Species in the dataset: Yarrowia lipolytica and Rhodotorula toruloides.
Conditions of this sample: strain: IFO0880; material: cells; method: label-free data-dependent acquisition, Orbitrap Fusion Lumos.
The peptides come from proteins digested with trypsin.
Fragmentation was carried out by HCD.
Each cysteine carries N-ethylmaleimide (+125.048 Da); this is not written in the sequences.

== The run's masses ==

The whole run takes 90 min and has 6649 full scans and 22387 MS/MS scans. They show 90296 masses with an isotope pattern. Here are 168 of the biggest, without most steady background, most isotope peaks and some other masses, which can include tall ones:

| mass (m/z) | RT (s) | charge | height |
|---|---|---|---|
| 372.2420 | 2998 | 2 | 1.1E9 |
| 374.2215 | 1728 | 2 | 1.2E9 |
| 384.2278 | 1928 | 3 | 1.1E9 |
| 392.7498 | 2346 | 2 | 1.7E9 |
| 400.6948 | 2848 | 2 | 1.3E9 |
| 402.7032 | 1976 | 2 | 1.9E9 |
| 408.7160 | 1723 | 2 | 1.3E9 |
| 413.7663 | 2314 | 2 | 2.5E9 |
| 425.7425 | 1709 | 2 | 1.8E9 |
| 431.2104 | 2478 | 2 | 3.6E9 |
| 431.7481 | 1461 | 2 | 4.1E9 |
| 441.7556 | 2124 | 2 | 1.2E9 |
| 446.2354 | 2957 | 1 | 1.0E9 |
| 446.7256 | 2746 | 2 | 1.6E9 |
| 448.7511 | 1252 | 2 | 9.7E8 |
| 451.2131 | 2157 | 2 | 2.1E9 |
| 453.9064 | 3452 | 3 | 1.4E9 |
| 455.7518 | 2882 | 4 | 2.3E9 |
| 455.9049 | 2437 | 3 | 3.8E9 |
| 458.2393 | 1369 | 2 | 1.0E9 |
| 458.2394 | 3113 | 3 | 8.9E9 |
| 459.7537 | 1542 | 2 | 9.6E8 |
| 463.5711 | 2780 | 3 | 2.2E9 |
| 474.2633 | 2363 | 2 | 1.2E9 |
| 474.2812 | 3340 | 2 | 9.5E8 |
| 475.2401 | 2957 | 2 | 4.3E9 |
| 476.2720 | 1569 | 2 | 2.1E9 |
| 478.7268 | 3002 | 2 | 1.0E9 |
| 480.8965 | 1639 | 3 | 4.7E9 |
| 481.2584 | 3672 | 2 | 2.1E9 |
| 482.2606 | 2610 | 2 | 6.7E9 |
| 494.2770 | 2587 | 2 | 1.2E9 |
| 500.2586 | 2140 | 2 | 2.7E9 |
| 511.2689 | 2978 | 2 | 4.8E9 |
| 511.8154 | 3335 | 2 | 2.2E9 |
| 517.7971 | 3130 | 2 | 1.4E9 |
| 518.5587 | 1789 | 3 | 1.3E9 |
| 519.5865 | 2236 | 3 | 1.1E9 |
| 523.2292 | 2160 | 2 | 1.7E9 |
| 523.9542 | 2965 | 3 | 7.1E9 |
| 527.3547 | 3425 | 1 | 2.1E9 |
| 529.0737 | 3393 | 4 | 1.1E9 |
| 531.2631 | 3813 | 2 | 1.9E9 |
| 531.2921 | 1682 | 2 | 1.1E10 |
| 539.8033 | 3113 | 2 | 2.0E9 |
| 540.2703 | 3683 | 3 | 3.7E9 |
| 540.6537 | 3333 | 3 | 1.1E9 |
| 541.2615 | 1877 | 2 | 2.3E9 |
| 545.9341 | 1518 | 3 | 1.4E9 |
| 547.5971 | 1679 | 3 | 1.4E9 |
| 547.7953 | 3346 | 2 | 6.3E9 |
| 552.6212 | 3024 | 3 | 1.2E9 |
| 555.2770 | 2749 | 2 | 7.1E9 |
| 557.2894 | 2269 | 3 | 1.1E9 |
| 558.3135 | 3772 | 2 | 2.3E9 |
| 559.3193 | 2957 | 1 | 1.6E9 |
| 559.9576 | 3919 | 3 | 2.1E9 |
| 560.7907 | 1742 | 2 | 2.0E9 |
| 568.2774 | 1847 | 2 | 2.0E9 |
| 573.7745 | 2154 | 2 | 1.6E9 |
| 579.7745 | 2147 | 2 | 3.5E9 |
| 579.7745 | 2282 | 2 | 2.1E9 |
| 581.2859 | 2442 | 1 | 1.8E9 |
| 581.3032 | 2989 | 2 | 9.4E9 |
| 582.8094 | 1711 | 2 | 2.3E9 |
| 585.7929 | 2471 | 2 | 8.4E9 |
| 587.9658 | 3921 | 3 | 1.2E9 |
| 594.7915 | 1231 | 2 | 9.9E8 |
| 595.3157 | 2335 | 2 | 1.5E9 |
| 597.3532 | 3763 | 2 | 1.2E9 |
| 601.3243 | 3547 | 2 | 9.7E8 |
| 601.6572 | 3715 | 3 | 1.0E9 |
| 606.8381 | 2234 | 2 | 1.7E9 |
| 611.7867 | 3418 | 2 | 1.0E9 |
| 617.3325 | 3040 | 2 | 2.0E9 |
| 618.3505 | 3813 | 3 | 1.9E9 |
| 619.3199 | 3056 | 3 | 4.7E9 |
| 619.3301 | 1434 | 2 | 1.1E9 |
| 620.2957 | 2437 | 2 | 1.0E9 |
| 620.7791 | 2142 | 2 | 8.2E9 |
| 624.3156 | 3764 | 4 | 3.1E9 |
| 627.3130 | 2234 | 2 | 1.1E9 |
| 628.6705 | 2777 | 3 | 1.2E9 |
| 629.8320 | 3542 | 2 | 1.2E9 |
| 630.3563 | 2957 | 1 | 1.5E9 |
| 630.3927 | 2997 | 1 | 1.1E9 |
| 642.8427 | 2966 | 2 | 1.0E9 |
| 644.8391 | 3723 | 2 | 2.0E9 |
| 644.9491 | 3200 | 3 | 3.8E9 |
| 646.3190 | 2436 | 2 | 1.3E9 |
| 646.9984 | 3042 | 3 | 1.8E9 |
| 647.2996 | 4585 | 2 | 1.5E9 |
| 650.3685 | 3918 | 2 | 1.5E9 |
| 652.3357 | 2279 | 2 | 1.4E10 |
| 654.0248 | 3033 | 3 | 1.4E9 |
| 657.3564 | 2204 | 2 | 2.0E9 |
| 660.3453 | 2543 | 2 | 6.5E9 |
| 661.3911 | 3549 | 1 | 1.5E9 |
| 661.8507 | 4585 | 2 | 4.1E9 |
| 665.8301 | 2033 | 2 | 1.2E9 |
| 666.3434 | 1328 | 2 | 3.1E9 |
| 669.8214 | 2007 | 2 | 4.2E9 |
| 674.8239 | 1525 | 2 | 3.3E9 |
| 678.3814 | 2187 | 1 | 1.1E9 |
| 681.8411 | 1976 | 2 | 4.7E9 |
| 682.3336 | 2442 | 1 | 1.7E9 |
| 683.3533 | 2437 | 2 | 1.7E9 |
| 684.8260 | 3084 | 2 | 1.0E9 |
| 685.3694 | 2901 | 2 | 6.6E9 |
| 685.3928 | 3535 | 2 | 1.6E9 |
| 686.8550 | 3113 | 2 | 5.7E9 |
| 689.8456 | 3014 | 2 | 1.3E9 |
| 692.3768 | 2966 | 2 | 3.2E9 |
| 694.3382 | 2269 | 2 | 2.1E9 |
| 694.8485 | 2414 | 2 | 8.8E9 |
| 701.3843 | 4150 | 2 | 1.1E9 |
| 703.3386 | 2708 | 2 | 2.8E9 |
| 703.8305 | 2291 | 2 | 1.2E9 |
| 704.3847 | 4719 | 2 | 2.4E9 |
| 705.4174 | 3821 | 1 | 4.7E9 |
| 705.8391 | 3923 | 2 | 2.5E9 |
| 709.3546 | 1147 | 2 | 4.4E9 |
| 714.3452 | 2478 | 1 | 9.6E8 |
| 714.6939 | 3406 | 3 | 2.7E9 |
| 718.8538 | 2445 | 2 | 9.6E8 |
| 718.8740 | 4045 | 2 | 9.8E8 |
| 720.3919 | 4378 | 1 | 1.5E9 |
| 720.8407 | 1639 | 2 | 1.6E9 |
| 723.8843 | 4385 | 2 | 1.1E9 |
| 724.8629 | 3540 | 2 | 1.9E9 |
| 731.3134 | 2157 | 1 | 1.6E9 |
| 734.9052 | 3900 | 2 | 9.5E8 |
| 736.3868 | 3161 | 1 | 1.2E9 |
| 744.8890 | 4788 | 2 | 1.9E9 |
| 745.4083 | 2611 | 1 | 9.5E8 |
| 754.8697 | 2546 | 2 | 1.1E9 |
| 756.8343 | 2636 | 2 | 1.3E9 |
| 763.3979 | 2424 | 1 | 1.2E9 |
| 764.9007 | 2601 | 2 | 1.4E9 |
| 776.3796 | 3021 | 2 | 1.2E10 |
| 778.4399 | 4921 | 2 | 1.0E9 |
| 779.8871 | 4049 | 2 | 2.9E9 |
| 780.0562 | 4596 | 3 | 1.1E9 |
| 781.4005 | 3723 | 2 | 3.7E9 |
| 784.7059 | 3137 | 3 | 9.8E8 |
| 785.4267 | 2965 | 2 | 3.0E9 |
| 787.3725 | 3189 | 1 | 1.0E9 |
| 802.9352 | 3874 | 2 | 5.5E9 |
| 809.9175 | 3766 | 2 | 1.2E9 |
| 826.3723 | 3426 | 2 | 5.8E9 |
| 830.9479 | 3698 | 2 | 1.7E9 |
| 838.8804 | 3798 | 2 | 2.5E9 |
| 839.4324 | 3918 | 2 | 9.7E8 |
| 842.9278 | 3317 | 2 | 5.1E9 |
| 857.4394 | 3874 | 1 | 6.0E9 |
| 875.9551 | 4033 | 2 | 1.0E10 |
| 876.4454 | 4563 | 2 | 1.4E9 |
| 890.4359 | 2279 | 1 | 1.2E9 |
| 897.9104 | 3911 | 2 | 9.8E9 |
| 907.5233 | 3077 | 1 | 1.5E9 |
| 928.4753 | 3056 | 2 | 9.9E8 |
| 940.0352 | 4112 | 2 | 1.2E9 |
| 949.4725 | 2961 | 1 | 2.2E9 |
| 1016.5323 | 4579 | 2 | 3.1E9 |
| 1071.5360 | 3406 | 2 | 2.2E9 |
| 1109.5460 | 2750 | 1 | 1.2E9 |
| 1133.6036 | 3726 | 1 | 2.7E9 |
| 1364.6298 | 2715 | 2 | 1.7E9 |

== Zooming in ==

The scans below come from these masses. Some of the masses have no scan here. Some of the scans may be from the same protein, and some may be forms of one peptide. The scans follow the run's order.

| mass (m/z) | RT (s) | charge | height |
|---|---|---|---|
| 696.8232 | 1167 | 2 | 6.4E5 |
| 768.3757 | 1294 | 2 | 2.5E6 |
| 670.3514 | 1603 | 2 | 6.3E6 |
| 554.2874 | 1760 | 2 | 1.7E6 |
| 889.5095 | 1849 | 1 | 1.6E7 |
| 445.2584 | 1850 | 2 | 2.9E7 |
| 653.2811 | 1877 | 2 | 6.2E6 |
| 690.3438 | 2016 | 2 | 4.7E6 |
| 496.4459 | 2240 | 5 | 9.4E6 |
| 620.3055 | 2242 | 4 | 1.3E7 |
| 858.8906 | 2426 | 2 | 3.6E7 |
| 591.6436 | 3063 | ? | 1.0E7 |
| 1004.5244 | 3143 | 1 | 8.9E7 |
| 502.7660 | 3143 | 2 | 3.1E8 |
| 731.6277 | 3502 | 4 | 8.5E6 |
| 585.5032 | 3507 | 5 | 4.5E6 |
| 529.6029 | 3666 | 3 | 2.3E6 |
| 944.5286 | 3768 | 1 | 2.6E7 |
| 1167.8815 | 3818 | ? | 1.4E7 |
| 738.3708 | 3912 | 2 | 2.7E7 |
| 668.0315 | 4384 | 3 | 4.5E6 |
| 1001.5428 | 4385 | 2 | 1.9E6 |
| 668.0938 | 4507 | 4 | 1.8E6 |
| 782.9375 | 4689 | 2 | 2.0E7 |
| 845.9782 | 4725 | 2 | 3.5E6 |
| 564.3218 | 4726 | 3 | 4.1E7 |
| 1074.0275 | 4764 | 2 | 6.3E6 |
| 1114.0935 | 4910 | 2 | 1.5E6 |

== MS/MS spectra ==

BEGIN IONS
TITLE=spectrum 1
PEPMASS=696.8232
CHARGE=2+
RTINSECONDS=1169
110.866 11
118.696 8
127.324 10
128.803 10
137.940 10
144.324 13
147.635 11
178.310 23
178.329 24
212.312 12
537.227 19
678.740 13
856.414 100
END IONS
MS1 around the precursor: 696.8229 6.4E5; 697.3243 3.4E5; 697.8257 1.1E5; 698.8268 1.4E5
Hits:
1. YTGSQPSSPESPR (0.60)
Explained peaks: y8 at 856.414 | b5 at 537.227

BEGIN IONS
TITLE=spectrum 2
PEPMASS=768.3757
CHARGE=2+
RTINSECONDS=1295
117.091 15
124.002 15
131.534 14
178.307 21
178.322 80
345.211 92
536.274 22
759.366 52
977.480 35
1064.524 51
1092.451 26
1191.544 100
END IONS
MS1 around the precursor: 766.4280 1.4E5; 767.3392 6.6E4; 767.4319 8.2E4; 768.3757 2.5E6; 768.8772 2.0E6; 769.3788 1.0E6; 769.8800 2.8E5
Hits:
1. LGTEASH[Oxidation]HENVPTK (0.20)
2. LGTEASHH[Oxidation]ENVPTK (0.20)
Explained peaks, assuming the first: y3 at 345.211 | y8 at 977.480 | y9 at 1064.524 | b10 at 1092.451 | b11 at 1191.544 | precursor-18^2 at 759.366

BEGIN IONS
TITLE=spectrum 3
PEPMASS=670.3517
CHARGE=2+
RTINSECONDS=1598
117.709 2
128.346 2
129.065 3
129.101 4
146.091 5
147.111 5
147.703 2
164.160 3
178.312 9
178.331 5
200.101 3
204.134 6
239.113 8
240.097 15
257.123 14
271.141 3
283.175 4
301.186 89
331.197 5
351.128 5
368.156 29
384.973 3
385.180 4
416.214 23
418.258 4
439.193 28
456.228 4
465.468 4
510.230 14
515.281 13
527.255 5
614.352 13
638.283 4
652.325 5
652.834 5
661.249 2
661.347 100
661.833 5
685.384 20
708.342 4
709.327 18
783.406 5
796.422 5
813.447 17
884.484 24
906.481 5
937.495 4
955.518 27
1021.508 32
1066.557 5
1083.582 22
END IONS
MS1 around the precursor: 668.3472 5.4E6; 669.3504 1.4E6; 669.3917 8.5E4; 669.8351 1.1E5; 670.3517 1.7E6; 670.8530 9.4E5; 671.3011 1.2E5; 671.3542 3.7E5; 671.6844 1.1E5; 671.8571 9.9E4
Hits:
1. QQQAAQAVVDPGK (0.99)
Explained peaks: y1 at 147.111 | y2 at 204.134 | y3 at 301.186 | y4 at 416.214 | y5 at 515.281 | y6 at 614.352 | y7 at 685.384 | y8 at 813.447 | y9 at 884.484 | y10 at 955.518 | y11 at 1083.582 | b2 at 257.123 | b3 at 385.180 | b4 at 456.228 | b5 at 527.255 | y1-18 at 129.101 | y3-18 at 283.175 | y8-17 at 796.422 | y10-18 at 937.495 | y11-17 at 1066.557 | b2-18 at 239.113 | b2-17 at 240.097 | b3-17 at 368.156 | b4-17 at 439.193 | b5-17 at 510.230 | b6-17 at 638.283 | b7-18 at 708.342 | b7-17 at 709.327 | b9-18 at 906.481 | b10-18 at 1021.508 | precursor-18^2 at 661.347 | precursor-17^2 at 661.833 | QA internal at 200.101 | QAA internal at 271.141

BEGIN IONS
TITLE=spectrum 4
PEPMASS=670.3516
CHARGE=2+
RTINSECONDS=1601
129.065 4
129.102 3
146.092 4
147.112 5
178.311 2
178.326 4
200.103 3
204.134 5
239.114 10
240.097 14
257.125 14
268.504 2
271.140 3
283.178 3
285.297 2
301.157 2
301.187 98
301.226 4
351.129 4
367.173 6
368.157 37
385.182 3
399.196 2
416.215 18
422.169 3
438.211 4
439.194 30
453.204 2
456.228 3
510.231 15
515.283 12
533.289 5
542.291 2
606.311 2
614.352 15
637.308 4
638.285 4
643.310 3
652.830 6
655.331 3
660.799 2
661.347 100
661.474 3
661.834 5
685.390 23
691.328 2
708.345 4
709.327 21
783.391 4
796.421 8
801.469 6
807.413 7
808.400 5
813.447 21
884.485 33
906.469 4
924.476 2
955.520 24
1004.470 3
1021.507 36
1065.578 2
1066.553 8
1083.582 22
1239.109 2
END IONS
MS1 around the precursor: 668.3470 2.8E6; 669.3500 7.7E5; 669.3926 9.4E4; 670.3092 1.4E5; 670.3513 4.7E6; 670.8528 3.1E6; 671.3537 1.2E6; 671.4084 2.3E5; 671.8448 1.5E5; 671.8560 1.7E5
The same precursor as scan 3 and at about the same time. Recurring here: scan 3's y4, y5, y6, y7, y8, y9, y10 and y11.
Hits:
1. QQQAAQAVVDPGK (0.99)
Explained peaks: y1 at 147.112 | y2 at 204.134 | y3 at 301.187 | y4 at 416.215 | y5 at 515.283 | y6 at 614.352 | y7 at 685.390 | y8 at 813.447 | y9 at 884.485 | y10 at 955.520 | y11 at 1083.582 | y11^2 at 542.291 | b2 at 257.125 | b3 at 385.182 | y1-18 at 129.102 | y3-18 at 283.178 | y8-17 at 796.421 | y11-18 at 1065.578 | y11-17 at 1066.553 | y11-18^2 at 533.289 | b2-18 at 239.114 | b2-17 at 240.097 | b3-18 at 367.173 | b3-17 at 368.157 | b4-18 at 438.211 | b4-17 at 439.194 | b5-17 at 510.231 | b6-18 at 637.308 | b6-17 at 638.285 | b7-18 at 708.345 | b7-17 at 709.327 | b8-18 at 807.413 | b8-17 at 808.400 | b9-18 at 906.469 | b10-18 at 1021.507 | precursor-18^2 at 661.347 | precursor-17^2 at 661.834 | QA internal at 200.103 | QAA internal at 271.140 | QQAA internal at 399.196

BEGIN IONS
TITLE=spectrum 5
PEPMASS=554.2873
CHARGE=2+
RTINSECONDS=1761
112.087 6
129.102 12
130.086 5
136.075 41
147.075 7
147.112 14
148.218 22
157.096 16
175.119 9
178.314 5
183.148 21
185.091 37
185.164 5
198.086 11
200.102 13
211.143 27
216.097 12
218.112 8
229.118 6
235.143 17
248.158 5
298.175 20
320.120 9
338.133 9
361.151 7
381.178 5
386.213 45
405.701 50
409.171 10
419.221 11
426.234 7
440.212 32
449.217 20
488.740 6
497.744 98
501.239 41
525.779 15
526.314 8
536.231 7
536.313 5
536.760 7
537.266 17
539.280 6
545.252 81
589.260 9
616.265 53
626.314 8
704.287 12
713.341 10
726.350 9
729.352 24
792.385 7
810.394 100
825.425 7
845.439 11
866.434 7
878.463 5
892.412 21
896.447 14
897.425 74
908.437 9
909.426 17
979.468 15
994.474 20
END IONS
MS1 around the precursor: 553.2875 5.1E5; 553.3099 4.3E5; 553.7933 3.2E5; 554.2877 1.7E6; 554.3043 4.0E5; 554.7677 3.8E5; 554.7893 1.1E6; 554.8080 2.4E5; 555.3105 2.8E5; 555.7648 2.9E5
Hits:
1. LPSPSSGAYTK (0.99)
Explained peaks: y1 at 147.112 | y2 at 248.158 | y5 at 539.280 | y7 at 713.341 | y8 at 810.394 | y8^2 at 405.701 | y9 at 897.425 | y9^2 at 449.217 | y10 at 994.474 | y10^2 at 497.744 | b2 at 211.143 | b3 at 298.175 | b7 at 626.314 | y1-18 at 129.102 | y1-17 at 130.086 | y8-18 at 792.385 | y9-18^2 at 440.212 | y10-18^2 at 488.740 | a2 at 183.148 | PS-28 internal at 157.096 | PS internal at 185.091 | SGA-18 internal at 198.086 | SGA internal at 216.097 | Y immonium at 136.075

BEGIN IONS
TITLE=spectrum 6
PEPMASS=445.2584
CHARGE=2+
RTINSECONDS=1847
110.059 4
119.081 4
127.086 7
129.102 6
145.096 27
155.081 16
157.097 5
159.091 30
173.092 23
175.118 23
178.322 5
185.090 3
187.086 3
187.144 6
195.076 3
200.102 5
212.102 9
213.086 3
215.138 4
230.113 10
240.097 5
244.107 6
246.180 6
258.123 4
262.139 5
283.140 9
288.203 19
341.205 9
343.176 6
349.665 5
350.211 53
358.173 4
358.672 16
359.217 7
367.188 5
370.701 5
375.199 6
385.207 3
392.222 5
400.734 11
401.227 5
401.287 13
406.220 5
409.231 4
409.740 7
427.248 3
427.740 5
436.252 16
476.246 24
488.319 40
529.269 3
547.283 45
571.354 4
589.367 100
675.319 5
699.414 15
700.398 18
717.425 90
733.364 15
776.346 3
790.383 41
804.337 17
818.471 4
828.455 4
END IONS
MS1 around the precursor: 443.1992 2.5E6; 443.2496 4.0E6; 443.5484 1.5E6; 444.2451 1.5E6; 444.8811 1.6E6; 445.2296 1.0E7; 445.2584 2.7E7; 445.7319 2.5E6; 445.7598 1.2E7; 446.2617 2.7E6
Hits:
1. ATQTSLLR (0.99)
Explained peaks: y1 at 175.118 | y2 at 288.203 | y3 at 401.287 | y4 at 488.319 | y5 at 589.367 | y6 at 717.425 | y6^2 at 359.217 | y7 at 818.471 | y7^2 at 409.740 | b2 at 173.092 | y5-18 at 571.354 | y6-18 at 699.414 | y6-17 at 700.398 | y6-18^2 at 350.211 | y7-18^2 at 400.734 | y7-17^2 at 401.227 | b2-18 at 155.081 | b3-18 at 283.140 | a2 at 145.096 | precursor-18^2 at 436.252 | TQ-18 internal at 212.102 | TQ internal at 230.113
Another precursor seems to contribute: VGWATAER, charge 2, m/z 445.23; its peaks: b2 at 157.097 | b3 at 343.176 | y3 at 375.199 | y4 at 476.246 | y5 at 547.283 | y6 at 733.364 | y7 at 790.383

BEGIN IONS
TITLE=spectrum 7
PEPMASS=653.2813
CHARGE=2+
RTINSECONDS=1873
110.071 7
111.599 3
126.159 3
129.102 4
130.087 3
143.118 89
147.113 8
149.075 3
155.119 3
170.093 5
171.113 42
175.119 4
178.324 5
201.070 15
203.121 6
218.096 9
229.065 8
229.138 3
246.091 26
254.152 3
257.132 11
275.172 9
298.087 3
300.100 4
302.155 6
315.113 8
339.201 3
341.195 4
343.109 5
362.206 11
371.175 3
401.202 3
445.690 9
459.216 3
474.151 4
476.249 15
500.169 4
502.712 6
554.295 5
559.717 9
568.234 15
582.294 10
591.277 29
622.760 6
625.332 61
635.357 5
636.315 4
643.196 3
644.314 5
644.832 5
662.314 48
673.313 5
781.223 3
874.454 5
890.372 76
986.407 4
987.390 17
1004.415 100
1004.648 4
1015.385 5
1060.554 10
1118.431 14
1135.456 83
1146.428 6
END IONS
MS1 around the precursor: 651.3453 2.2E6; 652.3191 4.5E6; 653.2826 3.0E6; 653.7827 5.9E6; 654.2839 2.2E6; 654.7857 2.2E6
Hits:
1. AVMNCADNSGAK (0.99)
Explained peaks: y1 at 147.113 | y3 at 275.172 | y4 at 362.206 | y5 at 476.249 | y6 at 591.277 | y7 at 662.314 | y8 at 890.372 | y8^2 at 445.690 | y9 at 1004.415 | y9^2 at 502.712 | y10 at 1135.456 | y10^2 at 568.234 | b2 at 171.113 | b3 at 302.155 | y1-18 at 129.102 | y1-17 at 130.087 | y9-18 at 986.407 | y9-17 at 987.390 | y10-17 at 1118.431 | y10-17^2 at 559.717 | a2 at 143.118 | MN-28 internal at 218.096 | MN internal at 246.091 | CA internal at 300.100 | NC-28 internal at 315.113 | NC internal at 343.109 | MNC internal at 474.151

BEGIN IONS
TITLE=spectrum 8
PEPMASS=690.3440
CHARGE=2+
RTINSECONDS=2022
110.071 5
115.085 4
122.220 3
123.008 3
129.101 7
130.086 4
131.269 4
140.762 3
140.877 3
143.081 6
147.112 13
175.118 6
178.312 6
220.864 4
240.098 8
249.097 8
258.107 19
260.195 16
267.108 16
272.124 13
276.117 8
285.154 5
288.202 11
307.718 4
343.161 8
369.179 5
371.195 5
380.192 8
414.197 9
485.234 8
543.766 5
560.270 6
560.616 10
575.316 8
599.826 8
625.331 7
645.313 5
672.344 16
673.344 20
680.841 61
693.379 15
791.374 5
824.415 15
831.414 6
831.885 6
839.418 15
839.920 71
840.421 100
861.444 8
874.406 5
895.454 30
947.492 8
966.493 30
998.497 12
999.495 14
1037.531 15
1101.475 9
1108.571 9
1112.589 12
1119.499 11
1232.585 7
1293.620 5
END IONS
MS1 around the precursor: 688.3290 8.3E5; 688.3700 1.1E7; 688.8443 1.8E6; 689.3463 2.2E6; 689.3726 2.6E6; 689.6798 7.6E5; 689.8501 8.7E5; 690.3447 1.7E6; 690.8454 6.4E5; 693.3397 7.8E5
Hits:
1. AAEAAAAMGSSTTIK (0.99)
Explained peaks: y1 at 147.112 | y2 at 260.195 | y7 at 693.379 | y8 at 824.415 | y9 at 895.454 | y10 at 966.493 | y11 at 1037.531 | y12 at 1108.571 | b2 at 143.081 | b3 at 272.124 | b4 at 343.161 | b5 at 414.197 | b6 at 485.234 | y1-18 at 129.101 | y1-17 at 130.086 | a2 at 115.085 | SST-18 internal at 258.107 | SST internal at 276.117 | AAAA internal at 285.154

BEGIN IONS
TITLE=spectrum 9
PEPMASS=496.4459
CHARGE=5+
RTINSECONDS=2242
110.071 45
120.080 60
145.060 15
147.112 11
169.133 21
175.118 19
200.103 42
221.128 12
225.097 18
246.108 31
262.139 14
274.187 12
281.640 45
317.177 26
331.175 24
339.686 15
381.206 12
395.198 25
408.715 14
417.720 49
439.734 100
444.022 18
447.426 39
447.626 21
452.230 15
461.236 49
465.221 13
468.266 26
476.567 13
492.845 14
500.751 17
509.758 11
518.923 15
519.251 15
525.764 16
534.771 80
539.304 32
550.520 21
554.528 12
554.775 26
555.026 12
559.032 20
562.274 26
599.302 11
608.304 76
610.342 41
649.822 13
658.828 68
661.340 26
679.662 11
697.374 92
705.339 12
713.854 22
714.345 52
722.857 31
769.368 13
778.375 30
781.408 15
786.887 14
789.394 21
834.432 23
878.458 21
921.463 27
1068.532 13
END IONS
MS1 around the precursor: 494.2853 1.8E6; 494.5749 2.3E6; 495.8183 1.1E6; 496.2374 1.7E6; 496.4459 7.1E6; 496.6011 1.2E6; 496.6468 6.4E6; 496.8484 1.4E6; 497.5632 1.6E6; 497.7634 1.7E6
Hits:
1. SGTPVNHNVQQTFFSHSAAGHVR (0.99)
Explained peaks: y1 at 175.118 | y2 at 274.187 | y4 at 468.266 | y5 at 539.304 | y6 at 610.342 | y7 at 697.374 | y8 at 834.432 | y8^2 at 417.720 | y9 at 921.463 | y9^2 at 461.236 | y10 at 1068.532 | y10^2 at 534.771 | y11^2 at 608.304 | y12^2 at 658.828 | y13^2 at 722.857 | y14^2 at 786.887 | y18^3 at 679.662 | y20^5 at 447.426 | b2 at 145.060 | b3 at 246.108 | y8-18^2 at 408.715 | y9-18^2 at 452.230 | y10-18^2 at 525.764 | y11-18^2 at 599.302 | y12-18^2 at 649.822 | y13-18^2 at 713.854 | y13-17^2 at 714.345 | y14-17^2 at 778.375 | precursor-18^5 at 492.845 | AAG internal at 200.103 | SH internal at 225.097 | VNHN internal at 465.221 | PVNHN internal at 562.274 | PVNHNV internal at 661.340 | H immonium at 110.071 | F immonium at 120.080 | y20^5 13C at 447.626

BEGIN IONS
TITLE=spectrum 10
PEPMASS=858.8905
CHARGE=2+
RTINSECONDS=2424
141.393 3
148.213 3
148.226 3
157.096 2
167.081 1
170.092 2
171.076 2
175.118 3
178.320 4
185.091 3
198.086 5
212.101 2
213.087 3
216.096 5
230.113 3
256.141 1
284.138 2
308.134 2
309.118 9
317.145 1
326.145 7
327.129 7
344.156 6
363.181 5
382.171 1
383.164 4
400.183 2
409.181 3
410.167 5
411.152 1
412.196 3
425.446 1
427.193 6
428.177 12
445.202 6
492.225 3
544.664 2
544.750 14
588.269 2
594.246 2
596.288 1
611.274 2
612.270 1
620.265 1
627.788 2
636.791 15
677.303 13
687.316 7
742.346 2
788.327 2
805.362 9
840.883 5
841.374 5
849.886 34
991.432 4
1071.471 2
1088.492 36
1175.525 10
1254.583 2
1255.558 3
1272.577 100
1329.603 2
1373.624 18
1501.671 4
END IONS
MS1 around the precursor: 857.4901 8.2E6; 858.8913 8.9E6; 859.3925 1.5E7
Hits:
1. QSQTPSPWQGQEGMR (0.99)
Explained peaks: y1 at 175.118 | y3 at 363.181 | y4 at 492.225 | y6 at 677.303 | y7 at 805.362 | y8 at 991.432 | y9 at 1088.492 | y9^2 at 544.750 | y10 at 1175.525 | y10^2 at 588.269 | y11 at 1272.577 | y11^2 at 636.791 | y12 at 1373.624 | y12^2 at 687.316 | y13 at 1501.671 | b2 at 216.096 | b3 at 344.156 | b4 at 445.202 | y7-17 at 788.327 | y9-17 at 1071.471 | y11-17 at 1255.558 | y11-18^2 at 627.788 | y13-18^2 at 742.346 | b2-18 at 198.086 | b3-18 at 326.145 | b3-17 at 327.129 | b4-18 at 427.193 | b4-17 at 428.177 | b6-18 at 611.274 | precursor-18^2 at 849.886 | PS-28 internal at 157.096 | PS-18 internal at 167.081 | PS internal at 185.091 | QT-18 internal at 212.101 | QT internal at 230.113 | PW internal at 284.138 | SQT internal at 317.145 | PWQ internal at 412.196

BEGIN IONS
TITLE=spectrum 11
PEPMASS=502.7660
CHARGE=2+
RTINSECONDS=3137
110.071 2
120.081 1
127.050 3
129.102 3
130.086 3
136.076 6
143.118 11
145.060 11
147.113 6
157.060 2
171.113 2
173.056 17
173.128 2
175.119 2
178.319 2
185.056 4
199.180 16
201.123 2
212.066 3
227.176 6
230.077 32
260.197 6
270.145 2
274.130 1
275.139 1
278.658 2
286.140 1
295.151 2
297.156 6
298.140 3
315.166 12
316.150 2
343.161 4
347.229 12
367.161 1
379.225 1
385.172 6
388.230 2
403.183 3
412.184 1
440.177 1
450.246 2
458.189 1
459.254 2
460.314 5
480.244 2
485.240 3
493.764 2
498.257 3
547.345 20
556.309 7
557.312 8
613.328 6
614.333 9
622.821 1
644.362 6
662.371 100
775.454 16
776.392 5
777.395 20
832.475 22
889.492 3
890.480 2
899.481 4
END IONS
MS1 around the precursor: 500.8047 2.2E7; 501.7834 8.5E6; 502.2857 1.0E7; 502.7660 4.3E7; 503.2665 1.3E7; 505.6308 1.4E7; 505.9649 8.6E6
Hits:
1. DGGIDSLSLK (0.99)
Explained peaks: y1 at 147.113 | y2 at 260.197 | y3 at 347.229 | y4 at 460.314 | y5 at 547.345 | y6 at 662.371 | y7 at 775.454 | y7^2 at 388.230 | y8 at 832.475 | y9 at 889.492 | b2 at 173.056 | b3 at 230.077 | b4 at 343.161 | b5 at 458.189 | y1-18 at 129.102 | y1-17 at 130.086 | y6-18 at 644.362 | y7-18^2 at 379.225 | b3-18 at 212.066 | b5-18 at 440.177 | a2 at 145.060 | a4 at 315.166 | precursor-18^2 at 493.764 | GI-28 internal at 143.118 | GI internal at 171.113 | SL-28 internal at 173.128 | SL internal at 201.123 | GID internal at 286.140 | IDS-18 internal at 298.140 | IDS internal at 316.150 | DSLS internal at 403.183

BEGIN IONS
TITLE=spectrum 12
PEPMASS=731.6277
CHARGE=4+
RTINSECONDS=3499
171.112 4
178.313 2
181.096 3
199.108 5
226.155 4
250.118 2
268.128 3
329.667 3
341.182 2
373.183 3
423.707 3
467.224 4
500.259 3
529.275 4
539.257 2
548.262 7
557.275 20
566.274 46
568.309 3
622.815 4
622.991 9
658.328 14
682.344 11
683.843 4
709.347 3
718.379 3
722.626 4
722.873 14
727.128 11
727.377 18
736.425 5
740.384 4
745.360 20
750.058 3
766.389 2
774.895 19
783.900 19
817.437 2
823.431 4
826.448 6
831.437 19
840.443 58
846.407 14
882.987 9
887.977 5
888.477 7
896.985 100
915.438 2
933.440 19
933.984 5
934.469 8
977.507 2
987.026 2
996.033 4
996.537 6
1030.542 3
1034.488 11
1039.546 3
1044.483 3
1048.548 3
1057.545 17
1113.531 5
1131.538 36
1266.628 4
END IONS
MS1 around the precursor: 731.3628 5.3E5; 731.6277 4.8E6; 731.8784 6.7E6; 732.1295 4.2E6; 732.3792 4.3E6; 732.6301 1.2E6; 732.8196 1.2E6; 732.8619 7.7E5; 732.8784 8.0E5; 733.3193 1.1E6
Hits:
1. KPDLNPSAPHPPDLSLLPTSTSTGSHTR (0.99)
Explained peaks: y4 at 500.259 | y5 at 557.275 | y6 at 658.328 | y6^2 at 329.667 | y7 at 745.360 | y7^2 at 373.183 | y8 at 846.407 | y8^2 at 423.707 | y9 at 933.440 | y9^2 at 467.224 | y10 at 1034.488 | y11 at 1131.538 | y11^2 at 566.274 | y12^2 at 622.815 | y14^2 at 722.873 | y18^2 at 933.984 | y18^3 at 622.991 | b2 at 226.155 | b3 at 341.182 | b5 at 568.309 | b8 at 823.431 | b10 at 1057.545 | b10^2 at 529.275 | b13^2 at 683.843 | b14^2 at 740.384 | b15^2 at 783.900 | b16^2 at 840.443 | b17^2 at 896.985 | b19^2 at 996.033 | b20^2 at 1039.546 | y11-18 at 1113.531 | b15-18^2 at 774.895 | b16-18^2 at 831.437 | b17-18^2 at 887.977 | b17-17^2 at 888.477 | b19-18^2 at 987.026 | b20-18^2 at 1030.542 | precursor-18^4 at 727.128 | precursor-17^4 at 727.377 | PT-28 internal at 171.112 | PT-18 internal at 181.096 | PT internal at 199.108 | b19^2 13C at 996.537

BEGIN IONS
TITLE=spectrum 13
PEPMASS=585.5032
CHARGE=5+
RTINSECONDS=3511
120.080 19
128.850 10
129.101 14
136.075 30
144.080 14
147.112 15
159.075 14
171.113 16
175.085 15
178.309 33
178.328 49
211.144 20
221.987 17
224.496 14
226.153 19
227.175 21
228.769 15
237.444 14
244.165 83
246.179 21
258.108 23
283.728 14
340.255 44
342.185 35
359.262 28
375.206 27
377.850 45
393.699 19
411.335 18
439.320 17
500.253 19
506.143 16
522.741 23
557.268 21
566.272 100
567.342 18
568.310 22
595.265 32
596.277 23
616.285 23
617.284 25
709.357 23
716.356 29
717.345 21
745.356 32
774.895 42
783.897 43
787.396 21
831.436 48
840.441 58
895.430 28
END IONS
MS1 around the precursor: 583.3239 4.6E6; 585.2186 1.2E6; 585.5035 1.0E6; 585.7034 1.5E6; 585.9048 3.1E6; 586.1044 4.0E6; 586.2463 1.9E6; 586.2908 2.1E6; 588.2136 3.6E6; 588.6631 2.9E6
The same neutral mass as scan 12, at another charge and at about the same time. Recurring here: scan 12's b2, b5, b15^2, b16^2, y4, y7 and y11^2.
Hits:
1. KPDLNPSAPHPPDLSLLPTSTSTGSHTR (0.90)
Explained peaks: y4 at 500.253 | y7 at 745.356 | y11^2 at 566.272 | y11^3 at 377.850 | b2 at 226.153 | b5 at 568.310 | b15^2 at 783.897 | b16^2 at 840.441 | y11-18^2 at 557.268 | b15-18^2 at 774.895 | b16-18^2 at 831.436

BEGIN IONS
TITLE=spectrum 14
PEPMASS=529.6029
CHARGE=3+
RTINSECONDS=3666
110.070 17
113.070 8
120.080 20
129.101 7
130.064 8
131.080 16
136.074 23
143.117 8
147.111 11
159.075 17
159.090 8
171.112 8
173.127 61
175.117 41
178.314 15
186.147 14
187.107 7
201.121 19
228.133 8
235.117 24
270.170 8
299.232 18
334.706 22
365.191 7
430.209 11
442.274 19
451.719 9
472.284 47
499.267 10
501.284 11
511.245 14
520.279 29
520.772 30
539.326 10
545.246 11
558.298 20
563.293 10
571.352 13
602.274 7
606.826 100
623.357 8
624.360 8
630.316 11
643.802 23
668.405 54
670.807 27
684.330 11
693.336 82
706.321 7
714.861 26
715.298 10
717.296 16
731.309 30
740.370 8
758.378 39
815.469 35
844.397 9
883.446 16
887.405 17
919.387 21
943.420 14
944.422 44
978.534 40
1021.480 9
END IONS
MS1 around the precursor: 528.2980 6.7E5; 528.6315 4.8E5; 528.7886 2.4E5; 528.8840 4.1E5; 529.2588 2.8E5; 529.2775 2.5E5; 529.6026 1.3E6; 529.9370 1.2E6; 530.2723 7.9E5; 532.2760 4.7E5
Hits:
1. ASTDPHYFPVSLPR (0.99)
Explained peaks: y1 at 175.117 | y4 at 472.284 | y5 at 571.352 | y6 at 668.405 | y6^2 at 334.706 | y7 at 815.469 | y8 at 978.534 | y9^2 at 558.298 | y10^2 at 606.826 | y12^2 at 714.861 | y13^2 at 758.378 | b2 at 159.075 | b8 at 919.387 | y4-17^2 at 228.133 | a2 at 131.080 | SL-28 internal at 173.127 | VS internal at 187.107 | SL internal at 201.121 | PH internal at 235.117 | PHYF internal at 545.246 | H immonium at 110.070 | F immonium at 120.080 | Y immonium at 136.074

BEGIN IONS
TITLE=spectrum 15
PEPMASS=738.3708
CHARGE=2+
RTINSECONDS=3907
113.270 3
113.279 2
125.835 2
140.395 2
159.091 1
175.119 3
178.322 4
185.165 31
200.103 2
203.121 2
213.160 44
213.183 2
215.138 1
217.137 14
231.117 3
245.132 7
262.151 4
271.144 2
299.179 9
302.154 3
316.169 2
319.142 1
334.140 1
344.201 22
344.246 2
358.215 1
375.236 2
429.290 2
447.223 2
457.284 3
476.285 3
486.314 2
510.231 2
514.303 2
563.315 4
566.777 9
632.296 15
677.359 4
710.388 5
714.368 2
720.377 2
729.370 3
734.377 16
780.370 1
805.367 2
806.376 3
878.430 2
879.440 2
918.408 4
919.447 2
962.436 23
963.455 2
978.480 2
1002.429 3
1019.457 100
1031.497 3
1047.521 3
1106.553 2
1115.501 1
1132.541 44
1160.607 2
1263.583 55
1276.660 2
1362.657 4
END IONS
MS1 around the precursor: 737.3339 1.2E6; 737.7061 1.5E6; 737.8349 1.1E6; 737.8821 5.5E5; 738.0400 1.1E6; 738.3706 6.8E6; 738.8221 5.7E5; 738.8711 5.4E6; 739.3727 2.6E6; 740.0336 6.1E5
Hits:
1. IVMLGCGNSTLSR (0.99)
Explained peaks: y1 at 175.119 | y2 at 262.151 | y3 at 375.236 | y4 at 476.285 | y5 at 563.315 | y6 at 677.359 | y7 at 734.377 | y8 at 962.436 | y9 at 1019.457 | y9^2 at 510.231 | y10 at 1132.541 | y10^2 at 566.777 | y11 at 1263.583 | y11^2 at 632.296 | y12 at 1362.657 | b2 at 213.160 | b3 at 344.201 | b4 at 457.284 | b5 at 514.303 | y9-17 at 1002.429 | a2 at 185.165 | a4 at 429.290 | a5 at 486.314 | precursor-18^2 at 729.370 | VM-28 internal at 203.121 | TL internal at 215.138 | ML-28 internal at 217.137 | VM internal at 231.117 | ML internal at 245.132 | MLG internal at 302.154

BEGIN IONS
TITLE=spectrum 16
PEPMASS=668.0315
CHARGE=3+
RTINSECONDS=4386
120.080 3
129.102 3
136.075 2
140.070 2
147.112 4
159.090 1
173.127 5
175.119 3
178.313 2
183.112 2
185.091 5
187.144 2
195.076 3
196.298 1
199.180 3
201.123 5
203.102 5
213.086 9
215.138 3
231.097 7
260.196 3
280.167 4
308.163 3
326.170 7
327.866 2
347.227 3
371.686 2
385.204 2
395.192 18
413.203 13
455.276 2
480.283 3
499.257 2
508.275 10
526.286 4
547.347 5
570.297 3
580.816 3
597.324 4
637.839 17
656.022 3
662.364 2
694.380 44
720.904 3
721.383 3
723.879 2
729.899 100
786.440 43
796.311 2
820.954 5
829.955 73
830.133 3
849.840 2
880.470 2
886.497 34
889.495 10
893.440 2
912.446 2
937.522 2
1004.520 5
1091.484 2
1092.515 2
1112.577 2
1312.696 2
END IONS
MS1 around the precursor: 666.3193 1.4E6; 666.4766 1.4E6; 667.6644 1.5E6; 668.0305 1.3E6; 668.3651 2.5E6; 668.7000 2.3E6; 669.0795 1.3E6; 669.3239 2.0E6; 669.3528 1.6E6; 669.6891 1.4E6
Against scan 11, the neutral mass is about 997.56 Da heavier. Shared peaks include that scan's y1, y2, y3, y5, y6 and y9.
Hits:
1. ETLSLALNRDGGIDSLSLK (0.99)
Explained peaks: y1 at 147.112 | y2 at 260.196 | y3 at 347.227 | y5 at 547.347 | y6 at 662.364 | y9 at 889.495 | y10 at 1004.520 | y11^2 at 580.816 | y12^2 at 637.839 | y13^2 at 694.380 | y14^2 at 729.899 | y15^2 at 786.440 | y16^2 at 829.955 | y17^2 at 886.497 | b2 at 231.097 | y1-18 at 129.102 | y14-17^2 at 721.383 | y16-18^2 at 820.954 | b2-18 at 213.086 | b3-18 at 326.170 | b4-18 at 413.203 | b5-18 at 526.286 | b6-18 at 597.324 | a2 at 203.102 | LS-28 internal at 173.127 | LS-18 internal at 183.112 | TL-28 internal at 187.144 | LS internal at 201.123 | TL internal at 215.138

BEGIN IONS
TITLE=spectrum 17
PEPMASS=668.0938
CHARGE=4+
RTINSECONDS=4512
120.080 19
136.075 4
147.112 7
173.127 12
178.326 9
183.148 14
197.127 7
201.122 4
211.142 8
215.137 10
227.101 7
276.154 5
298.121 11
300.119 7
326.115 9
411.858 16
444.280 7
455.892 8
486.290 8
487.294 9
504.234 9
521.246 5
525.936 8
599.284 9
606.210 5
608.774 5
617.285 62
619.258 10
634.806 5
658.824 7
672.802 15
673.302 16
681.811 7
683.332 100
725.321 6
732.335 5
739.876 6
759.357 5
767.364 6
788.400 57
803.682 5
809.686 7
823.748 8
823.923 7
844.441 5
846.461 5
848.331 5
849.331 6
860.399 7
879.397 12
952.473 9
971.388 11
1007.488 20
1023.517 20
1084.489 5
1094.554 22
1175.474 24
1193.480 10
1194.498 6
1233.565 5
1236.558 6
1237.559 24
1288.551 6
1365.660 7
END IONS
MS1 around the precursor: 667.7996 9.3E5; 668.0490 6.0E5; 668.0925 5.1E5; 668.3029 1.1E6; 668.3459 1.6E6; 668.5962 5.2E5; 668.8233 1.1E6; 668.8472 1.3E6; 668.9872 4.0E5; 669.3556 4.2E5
Hits:
1. SLFPHALDAAAPLPAIDSHGDEPSLK (0.90)
Explained peaks: y1 at 147.112 | y4 at 444.280 | y10 at 1084.489 | y11^2 at 599.284 | y12^2 at 634.806 | y13 at 1365.660 | y13^2 at 683.332 | y13^3 at 455.892 | y14^2 at 739.876 | y15^2 at 788.400 | y15^3 at 525.936 | y16^2 at 823.923 | y24^3 at 823.748 | b2 at 201.122 | b9 at 952.473 | b10 at 1023.517 | b11 at 1094.554 | a2 at 173.127 | PL-28 internal at 183.148 | PL internal at 211.142 | EP internal at 227.101 | F immonium at 120.080

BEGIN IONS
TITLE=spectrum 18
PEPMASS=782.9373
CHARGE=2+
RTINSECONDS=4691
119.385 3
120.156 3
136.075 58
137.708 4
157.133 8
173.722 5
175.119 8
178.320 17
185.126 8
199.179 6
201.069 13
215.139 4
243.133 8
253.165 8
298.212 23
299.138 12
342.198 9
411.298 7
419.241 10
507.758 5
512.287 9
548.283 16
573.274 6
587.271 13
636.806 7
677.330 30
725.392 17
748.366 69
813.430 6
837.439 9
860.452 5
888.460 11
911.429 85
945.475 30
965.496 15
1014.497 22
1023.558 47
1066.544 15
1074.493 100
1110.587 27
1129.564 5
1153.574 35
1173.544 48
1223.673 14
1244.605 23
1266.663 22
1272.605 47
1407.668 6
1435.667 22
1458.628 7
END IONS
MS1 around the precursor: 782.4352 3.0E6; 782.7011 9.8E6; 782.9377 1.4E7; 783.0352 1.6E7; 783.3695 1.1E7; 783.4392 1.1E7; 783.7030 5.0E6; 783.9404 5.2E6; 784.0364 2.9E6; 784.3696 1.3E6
Hits:
1. ELVLSPLADNPLQR (0.80)
Explained peaks: y1 at 175.119 | y7 at 813.430 | y9 at 1023.558 | y9^2 at 512.287 | y10 at 1110.587 | y11 at 1223.673 | b2 at 243.133 | b3 at 342.198 | a2 at 215.139
Another precursor seems to contribute: IRPEATGYGCVYYAEEMIR, charge 3, m/z 782.70; its peaks: y3 at 419.241 | y4 at 548.283 | y5 at 677.330 | b7 at 725.392 | y6 at 748.366 | b8 at 888.460 | y7 at 911.429 | b9 at 945.475 | y8 at 1074.493 | b11 at 1272.605 | b12 at 1435.667

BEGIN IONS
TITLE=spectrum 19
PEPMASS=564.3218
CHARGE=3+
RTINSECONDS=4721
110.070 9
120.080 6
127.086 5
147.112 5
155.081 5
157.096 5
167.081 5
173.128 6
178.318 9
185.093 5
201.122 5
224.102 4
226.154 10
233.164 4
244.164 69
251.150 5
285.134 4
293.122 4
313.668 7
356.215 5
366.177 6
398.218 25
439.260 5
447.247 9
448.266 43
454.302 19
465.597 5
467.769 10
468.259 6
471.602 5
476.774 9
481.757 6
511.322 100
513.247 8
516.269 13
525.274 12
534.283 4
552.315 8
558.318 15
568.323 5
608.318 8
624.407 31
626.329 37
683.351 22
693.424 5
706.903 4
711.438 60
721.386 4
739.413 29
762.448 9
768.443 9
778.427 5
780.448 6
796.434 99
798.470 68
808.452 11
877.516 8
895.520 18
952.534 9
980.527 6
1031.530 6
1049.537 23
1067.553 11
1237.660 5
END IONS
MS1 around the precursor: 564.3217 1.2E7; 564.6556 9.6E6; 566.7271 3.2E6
Hits:
1. IFHIDIGPSSLGPLPK (0.99)
Explained peaks: y1 at 147.112 | y2 at 244.164 | y4 at 454.302 | y5 at 511.322 | y6 at 624.407 | y7 at 711.438 | y8 at 798.470 | y9 at 895.520 | y9^2 at 448.266 | y10^2 at 476.774 | b3 at 398.218 | b5 at 626.329 | b5^2 at 313.668 | b6 at 739.413 | b7 at 796.434 | b8^2 at 447.247 | b9 at 980.527 | b10 at 1067.553 | b10^2 at 534.283 | b12 at 1237.660 | y2-18 at 226.154 | y7-18 at 693.424 | y9-18 at 877.516 | y9-18^2 at 439.260 | y10-18^2 at 467.769 | y10-17^2 at 468.259 | y14-18^2 at 706.903 | b5-18 at 608.318 | b7-18 at 778.427 | b9-18^2 at 481.757 | b10-18 at 1049.537 | b10-18^2 at 525.274 | a2 at 233.164 | a7 at 768.443 | precursor-18^3 at 558.318 | GP-28 internal at 127.086 | GP internal at 155.081 | PS-28 internal at 157.096 | PS-18 internal at 167.081 | SL-28 internal at 173.128 | PS internal at 185.093 | SL internal at 201.122 | HI internal at 251.150 | FH internal at 285.134 | HID internal at 366.177 | FHID internal at 513.247 | H immonium at 110.070 | F immonium at 120.080

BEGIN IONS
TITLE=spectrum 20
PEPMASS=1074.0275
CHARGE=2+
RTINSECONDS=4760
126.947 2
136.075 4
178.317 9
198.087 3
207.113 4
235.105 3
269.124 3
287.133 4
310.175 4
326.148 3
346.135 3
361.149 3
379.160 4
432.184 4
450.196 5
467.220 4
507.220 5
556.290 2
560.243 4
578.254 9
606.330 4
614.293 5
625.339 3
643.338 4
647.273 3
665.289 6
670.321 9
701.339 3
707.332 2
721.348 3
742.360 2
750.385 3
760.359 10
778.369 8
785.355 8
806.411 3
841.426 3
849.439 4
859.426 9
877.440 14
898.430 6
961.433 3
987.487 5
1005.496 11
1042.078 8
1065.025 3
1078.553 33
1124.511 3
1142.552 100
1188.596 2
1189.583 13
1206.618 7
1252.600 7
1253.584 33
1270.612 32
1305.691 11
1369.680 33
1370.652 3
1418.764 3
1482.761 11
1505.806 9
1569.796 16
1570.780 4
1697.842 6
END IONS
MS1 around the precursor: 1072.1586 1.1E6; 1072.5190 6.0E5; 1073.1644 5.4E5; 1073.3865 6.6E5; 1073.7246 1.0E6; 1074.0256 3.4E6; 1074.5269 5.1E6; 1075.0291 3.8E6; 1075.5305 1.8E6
Hits:
1. AYGSAQSLVQPFLDNM[Oxidation]VYK (0.99)
Explained peaks: y2 at 310.175 | y5 at 670.321 | y6 at 785.355 | y7 at 898.430 | y9 at 1142.552 | y10 at 1270.612 | y11 at 1369.680 | y12 at 1482.761 | y13 at 1569.796 | y14 at 1697.842 | y14^2 at 849.439 | b2 at 235.105 | b4 at 379.160 | b5 at 450.196 | b6 at 578.254 | b7 at 665.289 | b8 at 778.369 | b9 at 877.440 | b10 at 1005.496 | y6-64 at 721.348 | y9-64 at 1078.553 | y10-64 at 1206.618 | y10-18 at 1252.600 | y10-17 at 1253.584 | y12-64 at 1418.764 | b4-18 at 361.149 | b5-18 at 432.184 | b6-18 at 560.243 | b7-18 at 647.273 | b8-18 at 760.359 | b9-18 at 859.426 | b10-18 at 987.487 | a2 at 207.113 | precursor-18^2 at 1065.025 | SAQ-18 internal at 269.124 | SAQ internal at 287.133 | Y immonium at 136.075

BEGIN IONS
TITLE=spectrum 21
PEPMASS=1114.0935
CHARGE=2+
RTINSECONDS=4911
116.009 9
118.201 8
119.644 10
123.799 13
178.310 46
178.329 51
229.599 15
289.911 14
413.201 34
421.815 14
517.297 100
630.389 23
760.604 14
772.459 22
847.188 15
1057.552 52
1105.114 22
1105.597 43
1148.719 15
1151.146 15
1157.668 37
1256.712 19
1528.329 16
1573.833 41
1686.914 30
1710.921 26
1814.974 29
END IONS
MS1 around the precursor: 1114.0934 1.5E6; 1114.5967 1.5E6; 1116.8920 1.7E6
Hits:
1. LPSN[Deamidated]QLTSEVNTAVAALPSSVK (0.85)
Explained peaks: y5 at 517.297 | y6 at 630.389 | y8 at 772.459 | y12 at 1157.668 | y13 at 1256.712 | y16 at 1573.833 | y17 at 1686.914 | y18 at 1814.974 | y21^2 at 1057.552 | b4 at 413.201 | b17 at 1710.921 | precursor-17^2 at 1105.597

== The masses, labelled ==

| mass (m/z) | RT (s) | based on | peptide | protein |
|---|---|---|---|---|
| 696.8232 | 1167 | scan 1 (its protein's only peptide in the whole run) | YTGSQPSSPESPR (uncertain) | Peptidase C14, caspase catalytic subunit p20 (A0A0K3CQW7), if the peptide is right (rests on one peptide) |
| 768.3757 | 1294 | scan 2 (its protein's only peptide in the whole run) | LGTEASH[Oxidation]HENVPTK (only a guess) | BY PROTMAP: gi|472581777|gb|EMS19492.1| MFS transporter, sugar:H+ symporter [Rhodosporidium toruloides NP11] gi|647402513|emb|CDR48746.1| RHTO0S20e00496g1_1 [Rhodosporidium toruloides] (A0A0K3CUF1), if the peptide is right (rests on one peptide) |
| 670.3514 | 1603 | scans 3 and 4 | QQQAAQAVVDPGK | BY PROTMAP: gi|647400084|emb|CDR45189.1| RHTO0S10e06480g1_1 [Rhodosporidium toruloides] (A0A0K3CEK7) |
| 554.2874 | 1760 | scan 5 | LPSPSSGAYTK | Coatomer subunit delta (A0A2S9ZZL6) |
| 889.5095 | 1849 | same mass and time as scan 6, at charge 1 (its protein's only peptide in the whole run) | ATQTSLLR | 18S rRNA factor 2 (A0A0K3CDZ2) (rests on one peptide) |
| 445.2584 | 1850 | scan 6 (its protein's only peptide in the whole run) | ATQTSLLR | 18S rRNA factor 2 (A0A0K3CDZ2) (rests on one peptide) |
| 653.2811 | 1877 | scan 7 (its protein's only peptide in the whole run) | AVMNCADNSGAK | 60S ribosomal protein l23 (A0A061AUT5) (rests on one peptide) |
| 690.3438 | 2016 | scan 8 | AAEAAAAMGSSTTIK | BY PROTMAP: gi|647400084|emb|CDR45189.1| RHTO0S10e06480g1_1 [Rhodosporidium toruloides] (A0A0K3CEK7) |
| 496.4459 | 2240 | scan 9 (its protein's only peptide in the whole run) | SGTPVNHNVQQTFFSHSAAGHVR | Uncharacterized protein (A0A2T0A2Y1) (rests on one peptide) |
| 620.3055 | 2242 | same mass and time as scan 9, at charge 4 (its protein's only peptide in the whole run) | SGTPVNHNVQQTFFSHSAAGHVR | Uncharacterized protein (A0A2T0A2Y1) (rests on one peptide) |
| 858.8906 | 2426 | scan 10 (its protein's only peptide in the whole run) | QSQTPSPWQGQEGMR | Uncharacterized protein (A0A2T0A2T0) (rests on one peptide) |
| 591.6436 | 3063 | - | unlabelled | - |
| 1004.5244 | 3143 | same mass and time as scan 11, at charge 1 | DGGIDSLSLK | Coatomer subunit delta (A0A2S9ZZL6) |
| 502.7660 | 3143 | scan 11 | DGGIDSLSLK | Coatomer subunit delta (A0A2S9ZZL6) |
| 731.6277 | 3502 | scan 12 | KPDLNPSAPHPPDLSLLPTSTSTGSHTR | RNA methyltransferase (A0A0K3CLD8) |
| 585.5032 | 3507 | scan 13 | KPDLNPSAPHPPDLSLLPTSTSTGSHTR | RNA methyltransferase (A0A0K3CLD8) |
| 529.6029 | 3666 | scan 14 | ASTDPHYFPVSLPR | RNA methyltransferase (A0A0K3CLD8) |
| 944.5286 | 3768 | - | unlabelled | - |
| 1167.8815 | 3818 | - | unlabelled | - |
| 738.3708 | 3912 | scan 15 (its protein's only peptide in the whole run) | IVMLGCGNSTLSR | BY PROTMAP: gi|472582504|gb|EMS20190.1| endothelin-converting enzyme, metalloendopeptidase [Rhodosporidium toruloides NP11] gi|647402368|emb|CDR48622.1| RHTO0S19e00936g1_1 [Rhodosporidium toruloides] (A0A0K3CLF4) (rests on one peptide) |
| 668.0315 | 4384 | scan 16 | ETLSLALNRDGGIDSLSLK | Coatomer subunit delta (A0A2S9ZZL6) |
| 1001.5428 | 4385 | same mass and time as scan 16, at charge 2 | ETLSLALNRDGGIDSLSLK | Coatomer subunit delta (A0A2S9ZZL6) |
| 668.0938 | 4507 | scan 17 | SLFPHALDAAAPLPAIDSHGDEPSLK | VMP4 protein (A0A0K3CA49) |
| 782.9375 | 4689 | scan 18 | ELVLSPLADNPLQR (uncertain) | Proteophosphoglycan ppg4 (A0A2S9ZYJ9), if the peptide is right |
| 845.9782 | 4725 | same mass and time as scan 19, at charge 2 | IFHIDIGPSSLGPLPK | Proteophosphoglycan ppg4 (A0A2S9ZYJ9) |
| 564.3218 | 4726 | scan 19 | IFHIDIGPSSLGPLPK | Proteophosphoglycan ppg4 (A0A2S9ZYJ9) |
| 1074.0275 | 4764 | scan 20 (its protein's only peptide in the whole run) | AYGSAQSLVQPFLDNM[Oxidation]VYK | 20S proteasome subunit beta 6 (A0A2S9ZXZ9) (rests on one peptide) |
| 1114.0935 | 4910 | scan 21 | LPSN[Deamidated]QLTSEVNTAVAALPSSVK | Proteophosphoglycan ppg4 (A0A2S9ZYJ9) |

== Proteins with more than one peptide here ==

- Scans 3, 4 and 8: 2 peptides of BY PROTMAP: gi|647400084|emb|CDR45189.1| RHTO0S10e06480g1_1 [Rhodosporidium toruloides] (FGENESH: predicted gene_6.136, A0A0K3CEK7). These scans cover residues 733-747 and 956-968 of its 1152 residues.
- Scans 5, 11 and 16: 3 peptides of Coatomer subunit delta (AAT19DRAFT_10732, A0A2S9ZZL6). These scans cover residues 315-333 and 352-362 of its 557 residues.
- Scans 12, 13 and 14: 2 peptides of RNA methyltransferase (FGENESH: predicted gene_10.210, A0A0K3CLD8). These scans cover residues 21-48 and 180-193 of its 715 residues.
- Scans 19 and 21: 2 peptides of Proteophosphoglycan ppg4 (AAT19DRAFT_10993, A0A2S9ZYJ9). These scans cover residues 87-108 and 695-710 of its 944 residues. Scan 18 may belong here too.